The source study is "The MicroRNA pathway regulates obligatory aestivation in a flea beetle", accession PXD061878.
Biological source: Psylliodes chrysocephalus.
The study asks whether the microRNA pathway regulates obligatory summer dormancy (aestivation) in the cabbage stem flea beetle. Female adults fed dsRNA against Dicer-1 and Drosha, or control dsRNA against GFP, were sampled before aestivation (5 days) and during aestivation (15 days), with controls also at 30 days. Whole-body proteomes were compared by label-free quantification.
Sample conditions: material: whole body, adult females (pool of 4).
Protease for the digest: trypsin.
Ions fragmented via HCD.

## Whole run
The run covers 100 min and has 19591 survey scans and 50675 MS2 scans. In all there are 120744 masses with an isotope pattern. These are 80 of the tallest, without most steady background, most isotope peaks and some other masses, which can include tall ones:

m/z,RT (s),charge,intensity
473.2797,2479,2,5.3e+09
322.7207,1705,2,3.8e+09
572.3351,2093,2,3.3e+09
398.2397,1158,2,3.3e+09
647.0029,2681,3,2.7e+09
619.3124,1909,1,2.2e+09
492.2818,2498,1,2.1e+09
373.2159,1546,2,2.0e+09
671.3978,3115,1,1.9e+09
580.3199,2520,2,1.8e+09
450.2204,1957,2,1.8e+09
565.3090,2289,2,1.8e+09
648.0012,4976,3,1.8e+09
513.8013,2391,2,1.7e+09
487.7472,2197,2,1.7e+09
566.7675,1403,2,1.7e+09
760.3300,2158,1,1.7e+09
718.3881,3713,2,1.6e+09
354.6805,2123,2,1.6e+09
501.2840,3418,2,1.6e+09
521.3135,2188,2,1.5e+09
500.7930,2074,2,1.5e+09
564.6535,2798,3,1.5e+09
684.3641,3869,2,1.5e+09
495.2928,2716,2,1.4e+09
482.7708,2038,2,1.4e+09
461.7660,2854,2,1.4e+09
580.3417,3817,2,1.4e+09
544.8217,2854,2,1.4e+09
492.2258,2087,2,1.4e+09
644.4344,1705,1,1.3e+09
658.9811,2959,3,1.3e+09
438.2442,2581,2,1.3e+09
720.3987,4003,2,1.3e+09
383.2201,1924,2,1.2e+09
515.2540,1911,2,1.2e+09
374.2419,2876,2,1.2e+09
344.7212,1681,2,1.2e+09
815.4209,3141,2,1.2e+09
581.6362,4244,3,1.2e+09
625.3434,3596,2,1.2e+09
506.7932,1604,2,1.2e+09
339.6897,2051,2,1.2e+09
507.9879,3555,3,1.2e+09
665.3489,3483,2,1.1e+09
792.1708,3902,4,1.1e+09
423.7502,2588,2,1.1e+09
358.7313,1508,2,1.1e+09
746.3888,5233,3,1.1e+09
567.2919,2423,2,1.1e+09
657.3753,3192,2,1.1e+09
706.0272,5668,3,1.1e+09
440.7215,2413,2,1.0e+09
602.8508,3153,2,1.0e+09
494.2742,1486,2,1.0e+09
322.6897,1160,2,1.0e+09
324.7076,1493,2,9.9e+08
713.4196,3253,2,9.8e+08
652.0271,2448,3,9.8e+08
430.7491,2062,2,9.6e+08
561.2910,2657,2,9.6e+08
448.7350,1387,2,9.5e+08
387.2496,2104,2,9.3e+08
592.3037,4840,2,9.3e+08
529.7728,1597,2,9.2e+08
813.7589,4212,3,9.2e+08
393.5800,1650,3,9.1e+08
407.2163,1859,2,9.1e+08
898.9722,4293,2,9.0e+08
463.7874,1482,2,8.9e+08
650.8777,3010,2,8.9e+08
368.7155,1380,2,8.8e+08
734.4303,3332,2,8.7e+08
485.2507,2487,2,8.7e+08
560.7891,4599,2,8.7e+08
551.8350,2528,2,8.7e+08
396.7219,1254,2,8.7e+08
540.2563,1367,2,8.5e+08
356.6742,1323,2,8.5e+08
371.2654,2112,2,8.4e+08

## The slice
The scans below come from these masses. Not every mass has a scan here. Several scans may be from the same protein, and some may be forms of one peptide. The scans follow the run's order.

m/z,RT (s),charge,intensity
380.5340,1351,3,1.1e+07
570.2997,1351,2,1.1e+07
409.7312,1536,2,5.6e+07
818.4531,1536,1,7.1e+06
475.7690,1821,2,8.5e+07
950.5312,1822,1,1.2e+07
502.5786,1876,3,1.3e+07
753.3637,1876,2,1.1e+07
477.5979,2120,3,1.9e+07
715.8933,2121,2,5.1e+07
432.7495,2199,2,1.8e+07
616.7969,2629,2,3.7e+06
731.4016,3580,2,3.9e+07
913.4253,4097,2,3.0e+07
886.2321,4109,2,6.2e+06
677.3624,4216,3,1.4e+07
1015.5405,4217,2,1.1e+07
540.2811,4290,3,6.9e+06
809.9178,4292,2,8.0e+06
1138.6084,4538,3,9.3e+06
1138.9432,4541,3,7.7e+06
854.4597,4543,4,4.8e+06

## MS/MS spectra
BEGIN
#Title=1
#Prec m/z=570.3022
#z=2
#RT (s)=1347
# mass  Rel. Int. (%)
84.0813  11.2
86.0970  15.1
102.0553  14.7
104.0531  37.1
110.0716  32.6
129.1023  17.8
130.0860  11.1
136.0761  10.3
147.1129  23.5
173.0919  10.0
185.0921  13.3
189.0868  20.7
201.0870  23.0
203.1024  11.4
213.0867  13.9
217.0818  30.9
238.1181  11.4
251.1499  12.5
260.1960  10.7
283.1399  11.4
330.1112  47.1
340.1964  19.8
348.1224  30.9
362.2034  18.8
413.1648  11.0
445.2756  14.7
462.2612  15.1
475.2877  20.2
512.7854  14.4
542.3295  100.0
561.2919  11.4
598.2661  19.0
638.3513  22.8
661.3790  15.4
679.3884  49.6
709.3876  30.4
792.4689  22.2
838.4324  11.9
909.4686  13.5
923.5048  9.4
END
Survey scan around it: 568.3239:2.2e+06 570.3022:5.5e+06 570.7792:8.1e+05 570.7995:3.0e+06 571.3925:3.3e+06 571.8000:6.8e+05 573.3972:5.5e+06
Peak identities: {"147.1129": "y1", "260.1960": "y2", "445.2756": "y4", "542.3295": "y5", "679.3884": "y6", "340.1964": "y6++", "792.4689": "y7", "923.5048": "y8", "462.2612": "y8++", "512.7854": "y9++", "217.0818": "b2", "348.1224": "b3", "598.2661": "b5", "129.1023": "y1-H2O", "130.0860": "y1-NH3", "330.1112": "b3-H2O", "189.0868": "a2", "561.2919": "parent-H2O++", "251.1499": "int IH", "283.1399": "int PGQ", "84.0813": "immonium K-NH3", "86.0970": "immonium L/I", "104.0531": "immonium M", "110.0716": "immonium H"}
Assignment: DTMIHPGQLK
Probability correct: 0.90

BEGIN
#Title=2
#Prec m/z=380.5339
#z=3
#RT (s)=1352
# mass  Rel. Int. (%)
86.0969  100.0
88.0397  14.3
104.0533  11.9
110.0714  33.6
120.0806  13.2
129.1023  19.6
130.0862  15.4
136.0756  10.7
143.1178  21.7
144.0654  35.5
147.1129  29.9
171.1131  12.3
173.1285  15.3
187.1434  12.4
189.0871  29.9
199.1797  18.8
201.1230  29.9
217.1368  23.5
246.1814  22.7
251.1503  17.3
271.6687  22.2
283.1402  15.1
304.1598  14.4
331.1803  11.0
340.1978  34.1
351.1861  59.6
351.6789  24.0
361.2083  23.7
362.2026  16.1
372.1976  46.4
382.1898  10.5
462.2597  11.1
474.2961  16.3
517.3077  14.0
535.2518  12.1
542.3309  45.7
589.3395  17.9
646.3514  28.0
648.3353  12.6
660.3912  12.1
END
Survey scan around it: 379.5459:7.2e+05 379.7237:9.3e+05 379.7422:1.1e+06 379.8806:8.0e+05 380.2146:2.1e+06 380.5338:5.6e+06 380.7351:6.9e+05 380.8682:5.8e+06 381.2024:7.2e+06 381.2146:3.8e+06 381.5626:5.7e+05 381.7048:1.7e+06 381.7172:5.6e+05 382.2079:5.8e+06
The same neutral mass as scan 1, in a different charge state and at about the same time. Recurring here: scan 1's y1, y5, y6++ and y8++.
Peak identities: {"147.1129": "y1", "542.3309": "y5", "271.6687": "y5++", "340.1978": "y6++", "462.2597": "y8++", "129.1023": "y1-H2O", "130.0862": "y1-NH3", "88.0397": "a1", "189.0871": "a2", "283.1402": "int PGQ", "382.1898": "int MIH", "86.0969": "immonium L/I", "104.0533": "immonium M", "110.0714": "immonium H"}
Assignment: DTMIHPGQLK
Probability correct: 0.90

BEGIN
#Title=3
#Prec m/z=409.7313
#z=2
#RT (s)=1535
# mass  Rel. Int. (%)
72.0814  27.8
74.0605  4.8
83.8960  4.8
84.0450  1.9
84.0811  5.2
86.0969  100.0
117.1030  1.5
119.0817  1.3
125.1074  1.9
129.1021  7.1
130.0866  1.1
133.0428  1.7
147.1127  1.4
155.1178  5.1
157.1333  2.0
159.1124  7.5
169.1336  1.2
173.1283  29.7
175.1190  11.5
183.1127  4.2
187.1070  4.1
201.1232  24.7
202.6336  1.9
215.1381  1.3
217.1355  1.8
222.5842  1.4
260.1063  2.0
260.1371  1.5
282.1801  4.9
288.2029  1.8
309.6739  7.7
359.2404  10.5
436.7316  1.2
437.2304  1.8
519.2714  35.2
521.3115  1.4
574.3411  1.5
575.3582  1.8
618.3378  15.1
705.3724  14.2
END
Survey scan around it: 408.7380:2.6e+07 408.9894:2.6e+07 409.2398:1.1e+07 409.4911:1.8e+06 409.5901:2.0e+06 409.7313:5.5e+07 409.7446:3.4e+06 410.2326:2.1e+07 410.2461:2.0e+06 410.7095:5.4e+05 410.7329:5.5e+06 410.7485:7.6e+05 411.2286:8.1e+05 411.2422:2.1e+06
Peak identities: {"175.1190": "y1", "288.2029": "y2", "359.2404": "y3", "519.2714": "y4", "260.1371": "y4++", "618.3378": "y5", "309.6739": "y5++", "705.3724": "y6", "201.1232": "b2", "183.1127": "b2-H2O", "282.1801": "b3-H2O", "173.1283": "a2", "159.1124": "int SV-CO", "187.1070": "int SV", "260.1063": "int VC(+57.02)", "72.0814": "immonium V", "86.0969": "immonium L/I", "133.0428": "immonium C(cam)"}
Assignment: LSVC(+57.02)ALR
Probability correct: 0.99

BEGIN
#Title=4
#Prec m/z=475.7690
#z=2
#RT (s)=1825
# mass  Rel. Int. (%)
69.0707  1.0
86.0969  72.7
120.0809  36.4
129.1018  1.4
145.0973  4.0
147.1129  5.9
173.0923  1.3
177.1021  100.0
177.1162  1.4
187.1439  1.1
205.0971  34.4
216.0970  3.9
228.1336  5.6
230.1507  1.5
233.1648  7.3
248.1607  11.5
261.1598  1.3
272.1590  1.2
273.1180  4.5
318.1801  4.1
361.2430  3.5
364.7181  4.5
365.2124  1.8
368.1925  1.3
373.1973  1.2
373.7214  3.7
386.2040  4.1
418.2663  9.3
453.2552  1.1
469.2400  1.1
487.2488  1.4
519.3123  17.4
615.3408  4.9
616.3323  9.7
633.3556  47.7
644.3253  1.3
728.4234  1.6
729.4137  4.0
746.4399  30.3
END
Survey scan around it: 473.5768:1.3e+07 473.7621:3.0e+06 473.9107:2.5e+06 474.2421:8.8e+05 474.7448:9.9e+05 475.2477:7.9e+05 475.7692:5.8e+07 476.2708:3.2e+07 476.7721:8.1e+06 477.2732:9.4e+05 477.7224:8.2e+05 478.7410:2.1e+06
Peak identities: {"147.1129": "y1", "248.1607": "y2", "361.2430": "y3", "418.2663": "y4", "519.3123": "y5", "633.3556": "y6", "746.4399": "y7", "373.7214": "y7++", "205.0971": "b2", "318.1801": "b3", "129.1018": "y1-H2O", "230.1507": "y2-H2O", "615.3408": "y6-H2O", "616.3323": "y6-NH3", "728.4234": "y7-H2O", "729.4137": "y7-NH3", "364.7181": "y7-H2O++", "365.2124": "y7-NH3++", "177.1021": "a2", "216.0970": "int NT", "228.1336": "int IN", "233.1648": "int FI-CO", "261.1598": "int FI", "272.1590": "int TGL", "273.1180": "int NTG", "386.2040": "int INTG", "86.0969": "immonium L/I", "120.0809": "immonium F"}
Assignment: GFINTGLTK
Probability correct: 0.99

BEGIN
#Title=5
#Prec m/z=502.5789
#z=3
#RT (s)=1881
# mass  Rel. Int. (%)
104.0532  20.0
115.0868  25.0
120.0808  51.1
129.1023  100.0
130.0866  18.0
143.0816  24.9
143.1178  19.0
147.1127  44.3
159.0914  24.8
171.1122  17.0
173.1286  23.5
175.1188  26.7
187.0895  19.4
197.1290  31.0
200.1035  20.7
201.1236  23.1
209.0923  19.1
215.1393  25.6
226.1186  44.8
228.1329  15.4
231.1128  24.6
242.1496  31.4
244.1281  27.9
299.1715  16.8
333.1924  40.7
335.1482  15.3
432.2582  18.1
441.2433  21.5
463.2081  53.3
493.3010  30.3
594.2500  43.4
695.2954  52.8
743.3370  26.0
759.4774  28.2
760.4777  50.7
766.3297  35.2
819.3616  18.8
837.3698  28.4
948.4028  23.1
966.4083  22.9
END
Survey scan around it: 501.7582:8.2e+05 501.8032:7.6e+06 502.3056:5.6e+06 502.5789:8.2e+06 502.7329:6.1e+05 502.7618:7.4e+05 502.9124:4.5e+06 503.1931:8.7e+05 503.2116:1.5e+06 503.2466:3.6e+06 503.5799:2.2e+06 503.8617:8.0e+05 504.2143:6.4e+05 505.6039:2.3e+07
Peak identities: {"175.1188": "y1", "335.1482": "y2", "463.2081": "y3", "594.2500": "y4", "695.2954": "y5", "766.3297": "y6", "837.3698": "y7", "966.4083": "y8", "143.0816": "b2", "242.1496": "b3", "441.2433": "b6", "819.3616": "y7-H2O", "948.4028": "y8-H2O", "115.0868": "a2", "200.1035": "int AGA", "226.1186": "int AAT-H2O", "228.1329": "int VAG", "244.1281": "int AAT", "299.1715": "int AVAG", "104.0532": "immonium M"}
Assignment: AAVAGAVEAATMQC(+57.02)R
Probability correct: 0.99

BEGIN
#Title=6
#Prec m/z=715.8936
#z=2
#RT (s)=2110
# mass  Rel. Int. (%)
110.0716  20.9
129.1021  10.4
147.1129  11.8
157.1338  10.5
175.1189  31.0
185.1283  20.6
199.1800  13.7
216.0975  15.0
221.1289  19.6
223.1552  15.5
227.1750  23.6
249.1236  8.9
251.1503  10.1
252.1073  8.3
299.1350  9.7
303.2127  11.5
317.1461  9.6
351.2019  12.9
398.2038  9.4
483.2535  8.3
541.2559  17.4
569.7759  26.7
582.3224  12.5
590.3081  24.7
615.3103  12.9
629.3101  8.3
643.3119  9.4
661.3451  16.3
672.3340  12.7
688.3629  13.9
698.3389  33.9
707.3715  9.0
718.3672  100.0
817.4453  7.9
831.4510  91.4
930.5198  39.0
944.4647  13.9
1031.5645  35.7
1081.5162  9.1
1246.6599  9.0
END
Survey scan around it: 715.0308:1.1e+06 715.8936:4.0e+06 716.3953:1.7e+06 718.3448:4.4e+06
Peak identities: {"175.1189": "y1", "590.3081": "y5", "661.3451": "y6", "718.3672": "y7", "831.4510": "y8", "930.5198": "y9", "1031.5645": "y10", "1246.6599": "y12", "185.1283": "b2", "483.2535": "b5-H2O", "582.3224": "b6-H2O", "157.1338": "a2", "216.0975": "int SQ", "299.1350": "int SQT-H2O", "317.1461": "int SQT"}
Assignment: LASQTVLGAGQMVR
Probability correct: 0.99

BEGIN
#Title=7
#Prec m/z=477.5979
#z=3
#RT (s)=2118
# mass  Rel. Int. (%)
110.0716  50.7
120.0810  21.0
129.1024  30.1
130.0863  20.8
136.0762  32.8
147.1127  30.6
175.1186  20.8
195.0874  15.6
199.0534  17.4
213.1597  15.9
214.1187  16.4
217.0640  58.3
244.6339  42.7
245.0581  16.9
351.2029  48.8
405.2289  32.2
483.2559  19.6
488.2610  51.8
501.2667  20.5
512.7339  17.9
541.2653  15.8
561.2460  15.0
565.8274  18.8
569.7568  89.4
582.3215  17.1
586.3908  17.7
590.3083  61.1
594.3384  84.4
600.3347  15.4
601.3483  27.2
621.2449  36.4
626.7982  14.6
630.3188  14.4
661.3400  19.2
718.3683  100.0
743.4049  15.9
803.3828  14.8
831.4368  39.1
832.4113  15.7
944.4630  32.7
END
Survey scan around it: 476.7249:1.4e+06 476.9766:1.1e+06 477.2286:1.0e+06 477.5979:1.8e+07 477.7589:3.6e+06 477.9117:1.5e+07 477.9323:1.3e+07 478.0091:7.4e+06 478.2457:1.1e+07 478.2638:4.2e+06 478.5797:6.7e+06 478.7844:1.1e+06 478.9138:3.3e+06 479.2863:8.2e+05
Same neutral mass as scan 6, at another charge and at about the same time. Shared peaks include that scan's y1, y5, y6 and y7.
Peak identities: {"175.1186": "y1", "405.2289": "y3", "590.3083": "y5", "661.3400": "y6", "718.3683": "y7", "501.2667": "b5", "600.3347": "b6", "483.2559": "b5-H2O", "582.3215": "b6-H2O"}
Assignment: LASQTVLGAGQMVR
Probability correct: 0.99

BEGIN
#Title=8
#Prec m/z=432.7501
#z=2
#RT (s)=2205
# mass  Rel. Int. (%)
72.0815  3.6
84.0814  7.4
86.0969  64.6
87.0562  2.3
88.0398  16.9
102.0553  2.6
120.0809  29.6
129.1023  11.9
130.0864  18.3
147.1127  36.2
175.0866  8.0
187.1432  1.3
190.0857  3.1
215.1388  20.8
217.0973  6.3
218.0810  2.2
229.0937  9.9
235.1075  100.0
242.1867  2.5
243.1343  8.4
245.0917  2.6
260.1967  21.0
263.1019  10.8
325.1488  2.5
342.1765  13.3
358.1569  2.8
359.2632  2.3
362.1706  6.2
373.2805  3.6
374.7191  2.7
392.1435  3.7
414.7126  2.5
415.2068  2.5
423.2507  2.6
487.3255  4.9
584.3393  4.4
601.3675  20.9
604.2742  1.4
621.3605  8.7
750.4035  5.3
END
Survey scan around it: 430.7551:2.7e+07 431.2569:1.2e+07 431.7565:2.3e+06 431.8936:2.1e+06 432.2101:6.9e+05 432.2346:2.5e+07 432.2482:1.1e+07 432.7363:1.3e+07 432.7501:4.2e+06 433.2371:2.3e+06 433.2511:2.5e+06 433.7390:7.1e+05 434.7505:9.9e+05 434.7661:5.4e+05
Peak identities: {"147.1127": "y1", "260.1967": "y2", "359.2632": "y3", "621.3605": "y5", "750.4035": "y6", "243.1343": "b2", "358.1569": "b3", "129.1023": "y1-H2O", "130.0864": "y1-NH3", "242.1867": "y2-H2O", "215.1388": "a2", "235.1075": "int DF-CO", "263.1019": "int DF", "362.1706": "int DFV", "392.1435": "int EDF", "72.0815": "immonium V", "84.0814": "immonium K-NH3", "86.0969": "immonium L/I", "88.0398": "immonium D", "102.0553": "immonium E", "120.0809": "immonium F"}
Assignment: LEDFVLK via the M+1 peak
Probability correct: 0.99

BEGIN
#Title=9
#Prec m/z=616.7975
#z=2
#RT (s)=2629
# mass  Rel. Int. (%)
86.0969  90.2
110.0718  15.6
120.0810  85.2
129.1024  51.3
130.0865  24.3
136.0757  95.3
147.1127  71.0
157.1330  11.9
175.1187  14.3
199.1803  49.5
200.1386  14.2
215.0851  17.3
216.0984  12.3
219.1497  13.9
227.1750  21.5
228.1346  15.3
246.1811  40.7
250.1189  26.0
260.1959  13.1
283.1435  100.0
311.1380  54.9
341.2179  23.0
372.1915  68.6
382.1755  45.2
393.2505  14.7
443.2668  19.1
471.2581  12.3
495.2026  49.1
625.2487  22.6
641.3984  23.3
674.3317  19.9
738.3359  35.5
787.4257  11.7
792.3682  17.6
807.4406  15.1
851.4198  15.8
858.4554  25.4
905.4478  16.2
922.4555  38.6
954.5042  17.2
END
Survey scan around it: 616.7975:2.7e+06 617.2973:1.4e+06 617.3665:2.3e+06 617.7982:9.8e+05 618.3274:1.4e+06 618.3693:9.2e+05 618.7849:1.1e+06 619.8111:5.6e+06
Peak identities: {"147.1127": "y1", "625.2487": "y5", "738.3359": "y6", "851.4198": "y7", "922.4555": "y8", "311.1380": "b2", "382.1755": "b3", "129.1024": "y1-H2O", "130.0865": "y1-NH3", "674.3317": "y6-CH4SO", "858.4554": "y8-CH4SO", "283.1435": "a2", "199.1803": "int II-CO", "227.1750": "int II", "86.0969": "immonium L/I", "120.0810": "immonium F", "136.0757": "immonium Y"}
Assignment: YFAIITDM(+15.99)DK
Probability correct: 0.99

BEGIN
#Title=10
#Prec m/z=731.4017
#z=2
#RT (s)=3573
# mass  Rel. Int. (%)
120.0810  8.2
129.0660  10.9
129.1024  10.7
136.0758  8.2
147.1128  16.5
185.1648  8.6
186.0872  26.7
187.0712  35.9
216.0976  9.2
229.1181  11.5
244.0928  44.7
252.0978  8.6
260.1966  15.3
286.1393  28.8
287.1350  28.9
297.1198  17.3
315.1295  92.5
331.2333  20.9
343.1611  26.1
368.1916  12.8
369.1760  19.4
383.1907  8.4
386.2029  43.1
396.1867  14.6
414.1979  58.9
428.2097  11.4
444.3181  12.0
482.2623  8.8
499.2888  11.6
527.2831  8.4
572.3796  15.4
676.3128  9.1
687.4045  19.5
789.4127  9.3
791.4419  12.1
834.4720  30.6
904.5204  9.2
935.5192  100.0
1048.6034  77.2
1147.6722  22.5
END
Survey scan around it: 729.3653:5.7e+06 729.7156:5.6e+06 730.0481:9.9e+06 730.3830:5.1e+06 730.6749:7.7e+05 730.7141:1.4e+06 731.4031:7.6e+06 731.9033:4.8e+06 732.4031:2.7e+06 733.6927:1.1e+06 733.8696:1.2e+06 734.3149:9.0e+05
Peak identities: {"147.1128": "y1", "260.1966": "y2", "331.2333": "y3", "444.3181": "y4", "572.3796": "y5", "687.4045": "y6", "834.4720": "y7", "935.5192": "y8", "1048.6034": "y9", "1147.6722": "y10", "129.0660": "b2", "186.0872": "b3", "315.1295": "b4", "414.1979": "b5", "527.2831": "b6", "129.1024": "y1-H2O", "297.1198": "b4-H2O", "396.1867": "b5-H2O", "287.1350": "a4", "386.2029": "a5", "499.2888": "a6", "187.0712": "int GE", "216.0976": "int DQ-CO", "229.1181": "int EV", "244.0928": "int DQ", "286.1393": "int GEV", "343.1611": "int GGEV", "120.0810": "immonium F"}
Assignment: AGGEVITFDQLALK
Probability correct: 0.99

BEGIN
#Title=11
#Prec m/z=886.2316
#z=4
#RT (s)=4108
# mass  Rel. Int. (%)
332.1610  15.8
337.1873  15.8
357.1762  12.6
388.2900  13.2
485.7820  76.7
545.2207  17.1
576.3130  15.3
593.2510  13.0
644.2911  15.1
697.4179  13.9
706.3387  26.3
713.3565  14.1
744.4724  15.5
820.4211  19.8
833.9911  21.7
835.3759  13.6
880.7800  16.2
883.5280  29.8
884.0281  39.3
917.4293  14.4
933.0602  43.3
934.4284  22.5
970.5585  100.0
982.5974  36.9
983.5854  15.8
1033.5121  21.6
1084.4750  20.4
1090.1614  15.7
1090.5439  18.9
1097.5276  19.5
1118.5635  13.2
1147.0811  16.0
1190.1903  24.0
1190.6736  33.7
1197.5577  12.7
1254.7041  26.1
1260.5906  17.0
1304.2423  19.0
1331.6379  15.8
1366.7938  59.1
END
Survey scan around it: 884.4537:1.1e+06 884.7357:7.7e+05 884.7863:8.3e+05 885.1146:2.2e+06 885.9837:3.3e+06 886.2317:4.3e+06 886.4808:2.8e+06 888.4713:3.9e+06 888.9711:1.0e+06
Peak identities: {"388.2900": "y3", "744.4724": "y7", "970.5585": "y9", "485.7820": "y9++", "1366.7938": "y13", "833.9911": "y16++", "883.5280": "y17++", "933.0602": "y18++", "982.5974": "y19++", "1190.1903": "y23++", "1254.7041": "y24++", "1304.2423": "y25++", "593.2510": "b5", "706.3387": "b6", "835.3759": "b7", "1033.5121": "b9", "332.1610": "b3-H2O", "917.4293": "b8-NH3", "357.1762": "int ENI", "884.0281": "y17++ iso1"}
Assignment: TTFENIEVVENSDVVVVATKPSIVPEALGDIKK via the M+1 peak
Probability correct: 0.90

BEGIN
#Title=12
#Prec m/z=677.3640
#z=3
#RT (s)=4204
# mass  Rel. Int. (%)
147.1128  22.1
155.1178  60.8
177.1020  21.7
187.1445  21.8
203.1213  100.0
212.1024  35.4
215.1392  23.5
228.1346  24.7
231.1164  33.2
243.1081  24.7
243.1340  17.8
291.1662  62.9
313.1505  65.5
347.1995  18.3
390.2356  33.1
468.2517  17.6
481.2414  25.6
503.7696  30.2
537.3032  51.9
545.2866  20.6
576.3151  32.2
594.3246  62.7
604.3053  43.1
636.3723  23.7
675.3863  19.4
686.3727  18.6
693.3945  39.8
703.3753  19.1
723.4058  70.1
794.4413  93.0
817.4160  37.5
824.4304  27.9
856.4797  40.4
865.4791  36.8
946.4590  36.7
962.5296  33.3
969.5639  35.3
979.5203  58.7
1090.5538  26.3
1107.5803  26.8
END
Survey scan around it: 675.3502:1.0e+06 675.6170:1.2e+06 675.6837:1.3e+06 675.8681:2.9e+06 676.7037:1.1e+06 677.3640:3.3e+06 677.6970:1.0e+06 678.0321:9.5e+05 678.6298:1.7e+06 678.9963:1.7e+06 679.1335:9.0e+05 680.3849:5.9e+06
Peak identities: {"147.1128": "y1", "291.1662": "y3", "390.2356": "y4", "537.3032": "y5", "636.3723": "y6", "723.4058": "y7", "794.4413": "y8", "865.4791": "y9", "979.5203": "y10", "1107.5803": "y11", "231.1164": "b2", "824.4304": "b8", "1090.5538": "y11-NH3", "545.2866": "y11-H2O++", "203.1213": "a2", "212.1024": "int PN", "228.1346": "int VQ", "243.1081": "int QN", "313.1505": "int PNT", "481.2414": "int PNTPA", "594.3246": "int PNTPAL"}
Assignment: VMPNTPALVQNAASVFVSGK
Probability correct: 0.99

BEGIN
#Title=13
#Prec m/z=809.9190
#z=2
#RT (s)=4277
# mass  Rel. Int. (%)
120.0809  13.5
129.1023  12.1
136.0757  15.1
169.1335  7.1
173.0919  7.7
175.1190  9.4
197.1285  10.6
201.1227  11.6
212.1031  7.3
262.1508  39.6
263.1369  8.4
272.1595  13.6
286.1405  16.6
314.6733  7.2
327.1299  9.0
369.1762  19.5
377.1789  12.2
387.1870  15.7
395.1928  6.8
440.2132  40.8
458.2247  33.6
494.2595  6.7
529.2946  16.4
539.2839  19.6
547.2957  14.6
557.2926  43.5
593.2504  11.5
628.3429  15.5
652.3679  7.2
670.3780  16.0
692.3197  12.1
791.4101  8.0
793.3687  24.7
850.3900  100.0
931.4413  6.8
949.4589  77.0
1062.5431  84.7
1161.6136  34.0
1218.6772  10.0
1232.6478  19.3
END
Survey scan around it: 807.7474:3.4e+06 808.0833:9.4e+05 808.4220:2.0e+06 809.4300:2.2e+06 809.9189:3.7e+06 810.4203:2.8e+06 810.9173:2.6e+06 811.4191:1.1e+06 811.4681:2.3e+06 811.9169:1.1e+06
Peak identities: {"175.1190": "y1", "262.1508": "y2", "377.1789": "y3", "593.2504": "y5", "692.3197": "y6", "793.3687": "y7", "850.3900": "y8", "949.4589": "y9", "1062.5431": "y10", "1161.6136": "y11", "1232.6478": "y12", "286.1405": "b3", "387.1870": "b4", "458.2247": "b5", "557.2926": "b6", "670.3780": "b7", "931.4413": "y9-H2O", "369.1762": "b4-H2O", "440.2132": "b5-H2O", "539.2839": "b6-H2O", "652.3679": "b7-H2O", "529.2946": "a6", "173.0919": "int TA", "201.1227": "int TV", "272.1595": "int GLT"}
Assignment: DGLTAVIVGTVTDDSR
Probability correct: 0.99

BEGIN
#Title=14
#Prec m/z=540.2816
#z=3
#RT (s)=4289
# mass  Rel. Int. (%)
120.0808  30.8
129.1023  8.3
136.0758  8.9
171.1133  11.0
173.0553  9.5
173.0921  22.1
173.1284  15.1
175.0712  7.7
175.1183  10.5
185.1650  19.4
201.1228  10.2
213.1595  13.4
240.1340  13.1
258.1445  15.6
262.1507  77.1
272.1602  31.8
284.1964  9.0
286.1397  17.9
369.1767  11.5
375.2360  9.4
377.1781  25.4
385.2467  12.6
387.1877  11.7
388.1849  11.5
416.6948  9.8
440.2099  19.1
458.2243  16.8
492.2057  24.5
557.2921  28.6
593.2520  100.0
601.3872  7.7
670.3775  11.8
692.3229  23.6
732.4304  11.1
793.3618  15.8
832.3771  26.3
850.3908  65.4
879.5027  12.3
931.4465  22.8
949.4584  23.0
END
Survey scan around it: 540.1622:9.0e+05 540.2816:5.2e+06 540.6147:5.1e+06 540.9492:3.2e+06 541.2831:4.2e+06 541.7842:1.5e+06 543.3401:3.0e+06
Same neutral mass as scan 13, at another charge and at about the same time. Shared peaks include scan 13's y1, y2, y3, y5, y6, y7, y8 and y9.
Peak identities: {"175.1183": "y1", "262.1507": "y2", "377.1781": "y3", "492.2057": "y4", "593.2520": "y5", "692.3229": "y6", "793.3618": "y7", "850.3908": "y8", "949.4584": "y9", "173.0553": "b2", "286.1397": "b3", "387.1877": "b4", "458.2243": "b5", "557.2921": "b6", "670.3775": "b7", "388.1849": "y7-H2O++", "832.3771": "y8-H2O", "416.6948": "y8-H2O++", "931.4465": "y9-H2O", "369.1767": "b4-H2O", "440.2099": "b5-H2O", "258.1445": "a3", "171.1133": "int GL", "173.0921": "int TA", "173.1284": "int TV-CO", "185.1650": "int VI-CO", "201.1228": "int TV", "213.1595": "int VI", "272.1602": "int GLT", "284.1964": "int AVI", "385.2467": "int LTAV"}
Assignment: DGLTAVIVGTVTDDSR
Probability correct: 0.99

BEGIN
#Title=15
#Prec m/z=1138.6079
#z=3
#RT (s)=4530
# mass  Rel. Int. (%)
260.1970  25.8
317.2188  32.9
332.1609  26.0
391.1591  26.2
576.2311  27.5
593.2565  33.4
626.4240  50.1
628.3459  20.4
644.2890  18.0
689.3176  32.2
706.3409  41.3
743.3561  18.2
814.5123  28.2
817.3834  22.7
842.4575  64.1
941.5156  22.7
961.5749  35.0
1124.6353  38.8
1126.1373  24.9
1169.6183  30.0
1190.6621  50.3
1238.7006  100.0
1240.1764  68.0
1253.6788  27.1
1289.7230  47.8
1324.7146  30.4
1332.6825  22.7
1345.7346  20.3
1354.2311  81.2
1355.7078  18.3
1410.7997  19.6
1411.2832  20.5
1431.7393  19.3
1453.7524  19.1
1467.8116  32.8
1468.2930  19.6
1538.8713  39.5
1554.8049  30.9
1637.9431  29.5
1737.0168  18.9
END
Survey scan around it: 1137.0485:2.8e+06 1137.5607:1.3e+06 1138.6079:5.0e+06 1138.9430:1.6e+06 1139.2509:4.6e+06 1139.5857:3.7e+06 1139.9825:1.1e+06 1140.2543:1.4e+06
Peak identities: {"260.1970": "y2", "842.4575": "y8", "941.5156": "y9", "1238.7006": "y12", "1538.8713": "y15", "1637.9431": "y16", "1737.0168": "y17", "1126.1373": "y22++", "1190.6621": "y23++", "1240.1764": "y24++", "1289.7230": "y25++", "1354.2311": "y26++", "1410.7997": "y27++", "1467.8116": "y28++", "593.2565": "b5", "706.3409": "b6", "1124.6353": "y11-NH3", "1345.7346": "y26-NH3++", "332.1609": "b3-H2O", "576.2311": "b5-NH3", "689.3176": "b6-NH3", "817.3834": "b7-H2O", "391.1591": "int FEN"}
Assignment: TTFENIEVVENSDVVVVATKPSIVPEALGDIK via the M+1 peak
Probability correct: 0.90

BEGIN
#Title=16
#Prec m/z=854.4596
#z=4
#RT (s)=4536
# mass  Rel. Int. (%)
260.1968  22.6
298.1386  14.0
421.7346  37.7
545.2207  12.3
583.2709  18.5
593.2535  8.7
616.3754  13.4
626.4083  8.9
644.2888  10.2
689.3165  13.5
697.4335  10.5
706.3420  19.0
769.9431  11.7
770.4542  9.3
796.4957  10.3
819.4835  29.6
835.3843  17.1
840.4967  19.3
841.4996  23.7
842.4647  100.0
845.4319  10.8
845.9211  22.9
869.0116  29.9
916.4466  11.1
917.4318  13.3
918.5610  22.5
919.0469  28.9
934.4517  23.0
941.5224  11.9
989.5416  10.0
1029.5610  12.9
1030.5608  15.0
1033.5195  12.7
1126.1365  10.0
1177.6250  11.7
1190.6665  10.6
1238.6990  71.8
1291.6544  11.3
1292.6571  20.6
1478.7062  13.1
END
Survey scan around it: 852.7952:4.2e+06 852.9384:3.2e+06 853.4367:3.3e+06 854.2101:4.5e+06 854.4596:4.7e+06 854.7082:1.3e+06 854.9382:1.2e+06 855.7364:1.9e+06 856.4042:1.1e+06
Peak identities: {"260.1968": "y2", "842.4647": "y8", "421.7346": "y8++", "941.5224": "y9", "1238.6990": "y12", "769.9431": "y15++", "819.4835": "y16++", "869.0116": "y17++", "1126.1365": "y22++", "593.2535": "b5", "706.3420": "b6", "835.3843": "b7", "934.4517": "b8", "1033.5195": "b9", "689.3165": "b6-NH3", "916.4466": "b8-H2O", "917.4318": "b8-NH3", "298.1386": "int PEA", "583.2709": "int PEALGD"}
Assignment: TTFENIEVVENSDVVVVATKPSIVPEALGDIK via the M+2 peak
Probability correct: 0.90

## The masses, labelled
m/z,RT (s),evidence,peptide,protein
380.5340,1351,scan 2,DTMIHPGQLK,Pyrroline-5-carboxylate reductase (A0A9P0GCL4)
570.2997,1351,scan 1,DTMIHPGQLK,Pyrroline-5-carboxylate reductase (A0A9P0GCL4)
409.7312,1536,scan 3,LSVC(+57.02)ALR,Large ribosomal subunit protein eL18 (A0A9P0CJX5)
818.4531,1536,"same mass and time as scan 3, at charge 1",LSVC(+57.02)ALR,Large ribosomal subunit protein eL18 (A0A9P0CJX5)
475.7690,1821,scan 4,GFINTGLTK,Pyrroline-5-carboxylate reductase (A0A9P0GCL4)
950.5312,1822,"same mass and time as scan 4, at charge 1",GFINTGLTK,Pyrroline-5-carboxylate reductase (A0A9P0GCL4)
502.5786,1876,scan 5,AAVAGAVEAATMQC(+57.02)R,Pyrroline-5-carboxylate reductase (A0A9P0GCL4)
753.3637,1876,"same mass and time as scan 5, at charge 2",AAVAGAVEAATMQC(+57.02)R,Pyrroline-5-carboxylate reductase (A0A9P0GCL4)
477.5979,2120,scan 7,LASQTVLGAGQMVR,Pyrroline-5-carboxylate reductase (A0A9P0GCL4)
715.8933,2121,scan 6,LASQTVLGAGQMVR,Pyrroline-5-carboxylate reductase (A0A9P0GCL4)
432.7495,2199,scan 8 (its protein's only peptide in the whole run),LEDFVLK via the M+1 peak,Tropomyosin (A0A9P0GJV2) (rests on one peptide)
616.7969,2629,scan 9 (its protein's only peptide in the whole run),YFAIITDM(+15.99)DK,Tropomyosin (A0A9P0GJV2) (rests on one peptide)
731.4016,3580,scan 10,AGGEVITFDQLALK,Large ribosomal subunit protein eL18 (A0A9P0CJX5)
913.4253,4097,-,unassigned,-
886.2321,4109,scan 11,TTFENIEVVENSDVVVVATKPSIVPEALGDIKK via the M+1 peak,Pyrroline-5-carboxylate reductase (A0A9P0GCL4)
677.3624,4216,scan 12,VMPNTPALVQNAASVFVSGK,Pyrroline-5-carboxylate reductase (A0A9P0GCL4)
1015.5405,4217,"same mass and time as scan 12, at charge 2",VMPNTPALVQNAASVFVSGK,Pyrroline-5-carboxylate reductase (A0A9P0GCL4)
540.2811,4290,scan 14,DGLTAVIVGTVTDDSR,Large ribosomal subunit protein eL18 (A0A9P0CJX5)
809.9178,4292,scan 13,DGLTAVIVGTVTDDSR,Large ribosomal subunit protein eL18 (A0A9P0CJX5)
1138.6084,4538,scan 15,TTFENIEVVENSDVVVVATKPSIVPEALGDIK via the M+1 peak,Pyrroline-5-carboxylate reductase (A0A9P0GCL4)
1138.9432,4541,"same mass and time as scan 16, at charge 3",TTFENIEVVENSDVVVVATKPSIVPEALGDIK via the M+2 peak,Pyrroline-5-carboxylate reductase (A0A9P0GCL4)
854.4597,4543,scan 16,TTFENIEVVENSDVVVVATKPSIVPEALGDIK via the M+2 peak,Pyrroline-5-carboxylate reductase (A0A9P0GCL4)

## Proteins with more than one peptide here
- Scans 1, 2, 4, 5, 6, 7, 11, 12, 15 and 16: 7 peptides of Pyrroline-5-carboxylate reductase (PSYICH_LOCUS8527, A0A9P0GCL4). These scans cover residues 23-31, 57-89, 123-142, 208-231 and 255-269 of its 277 residues.
- Scans 3, 10, 13 and 14: 3 peptides of Large ribosomal subunit protein eL18 (PSYICH_LOCUS1353, A0A9P0CJX5). These scans cover residues 76-91, 98-104 and 116-129 of its 188 residues.
- Scans 8 and 9: 2 peptides of Tropomyosin (PSYICH_LOCUS13360, A0A9P0GJV2). These scans cover residues 256-262 and 267-276 of its 288 residues.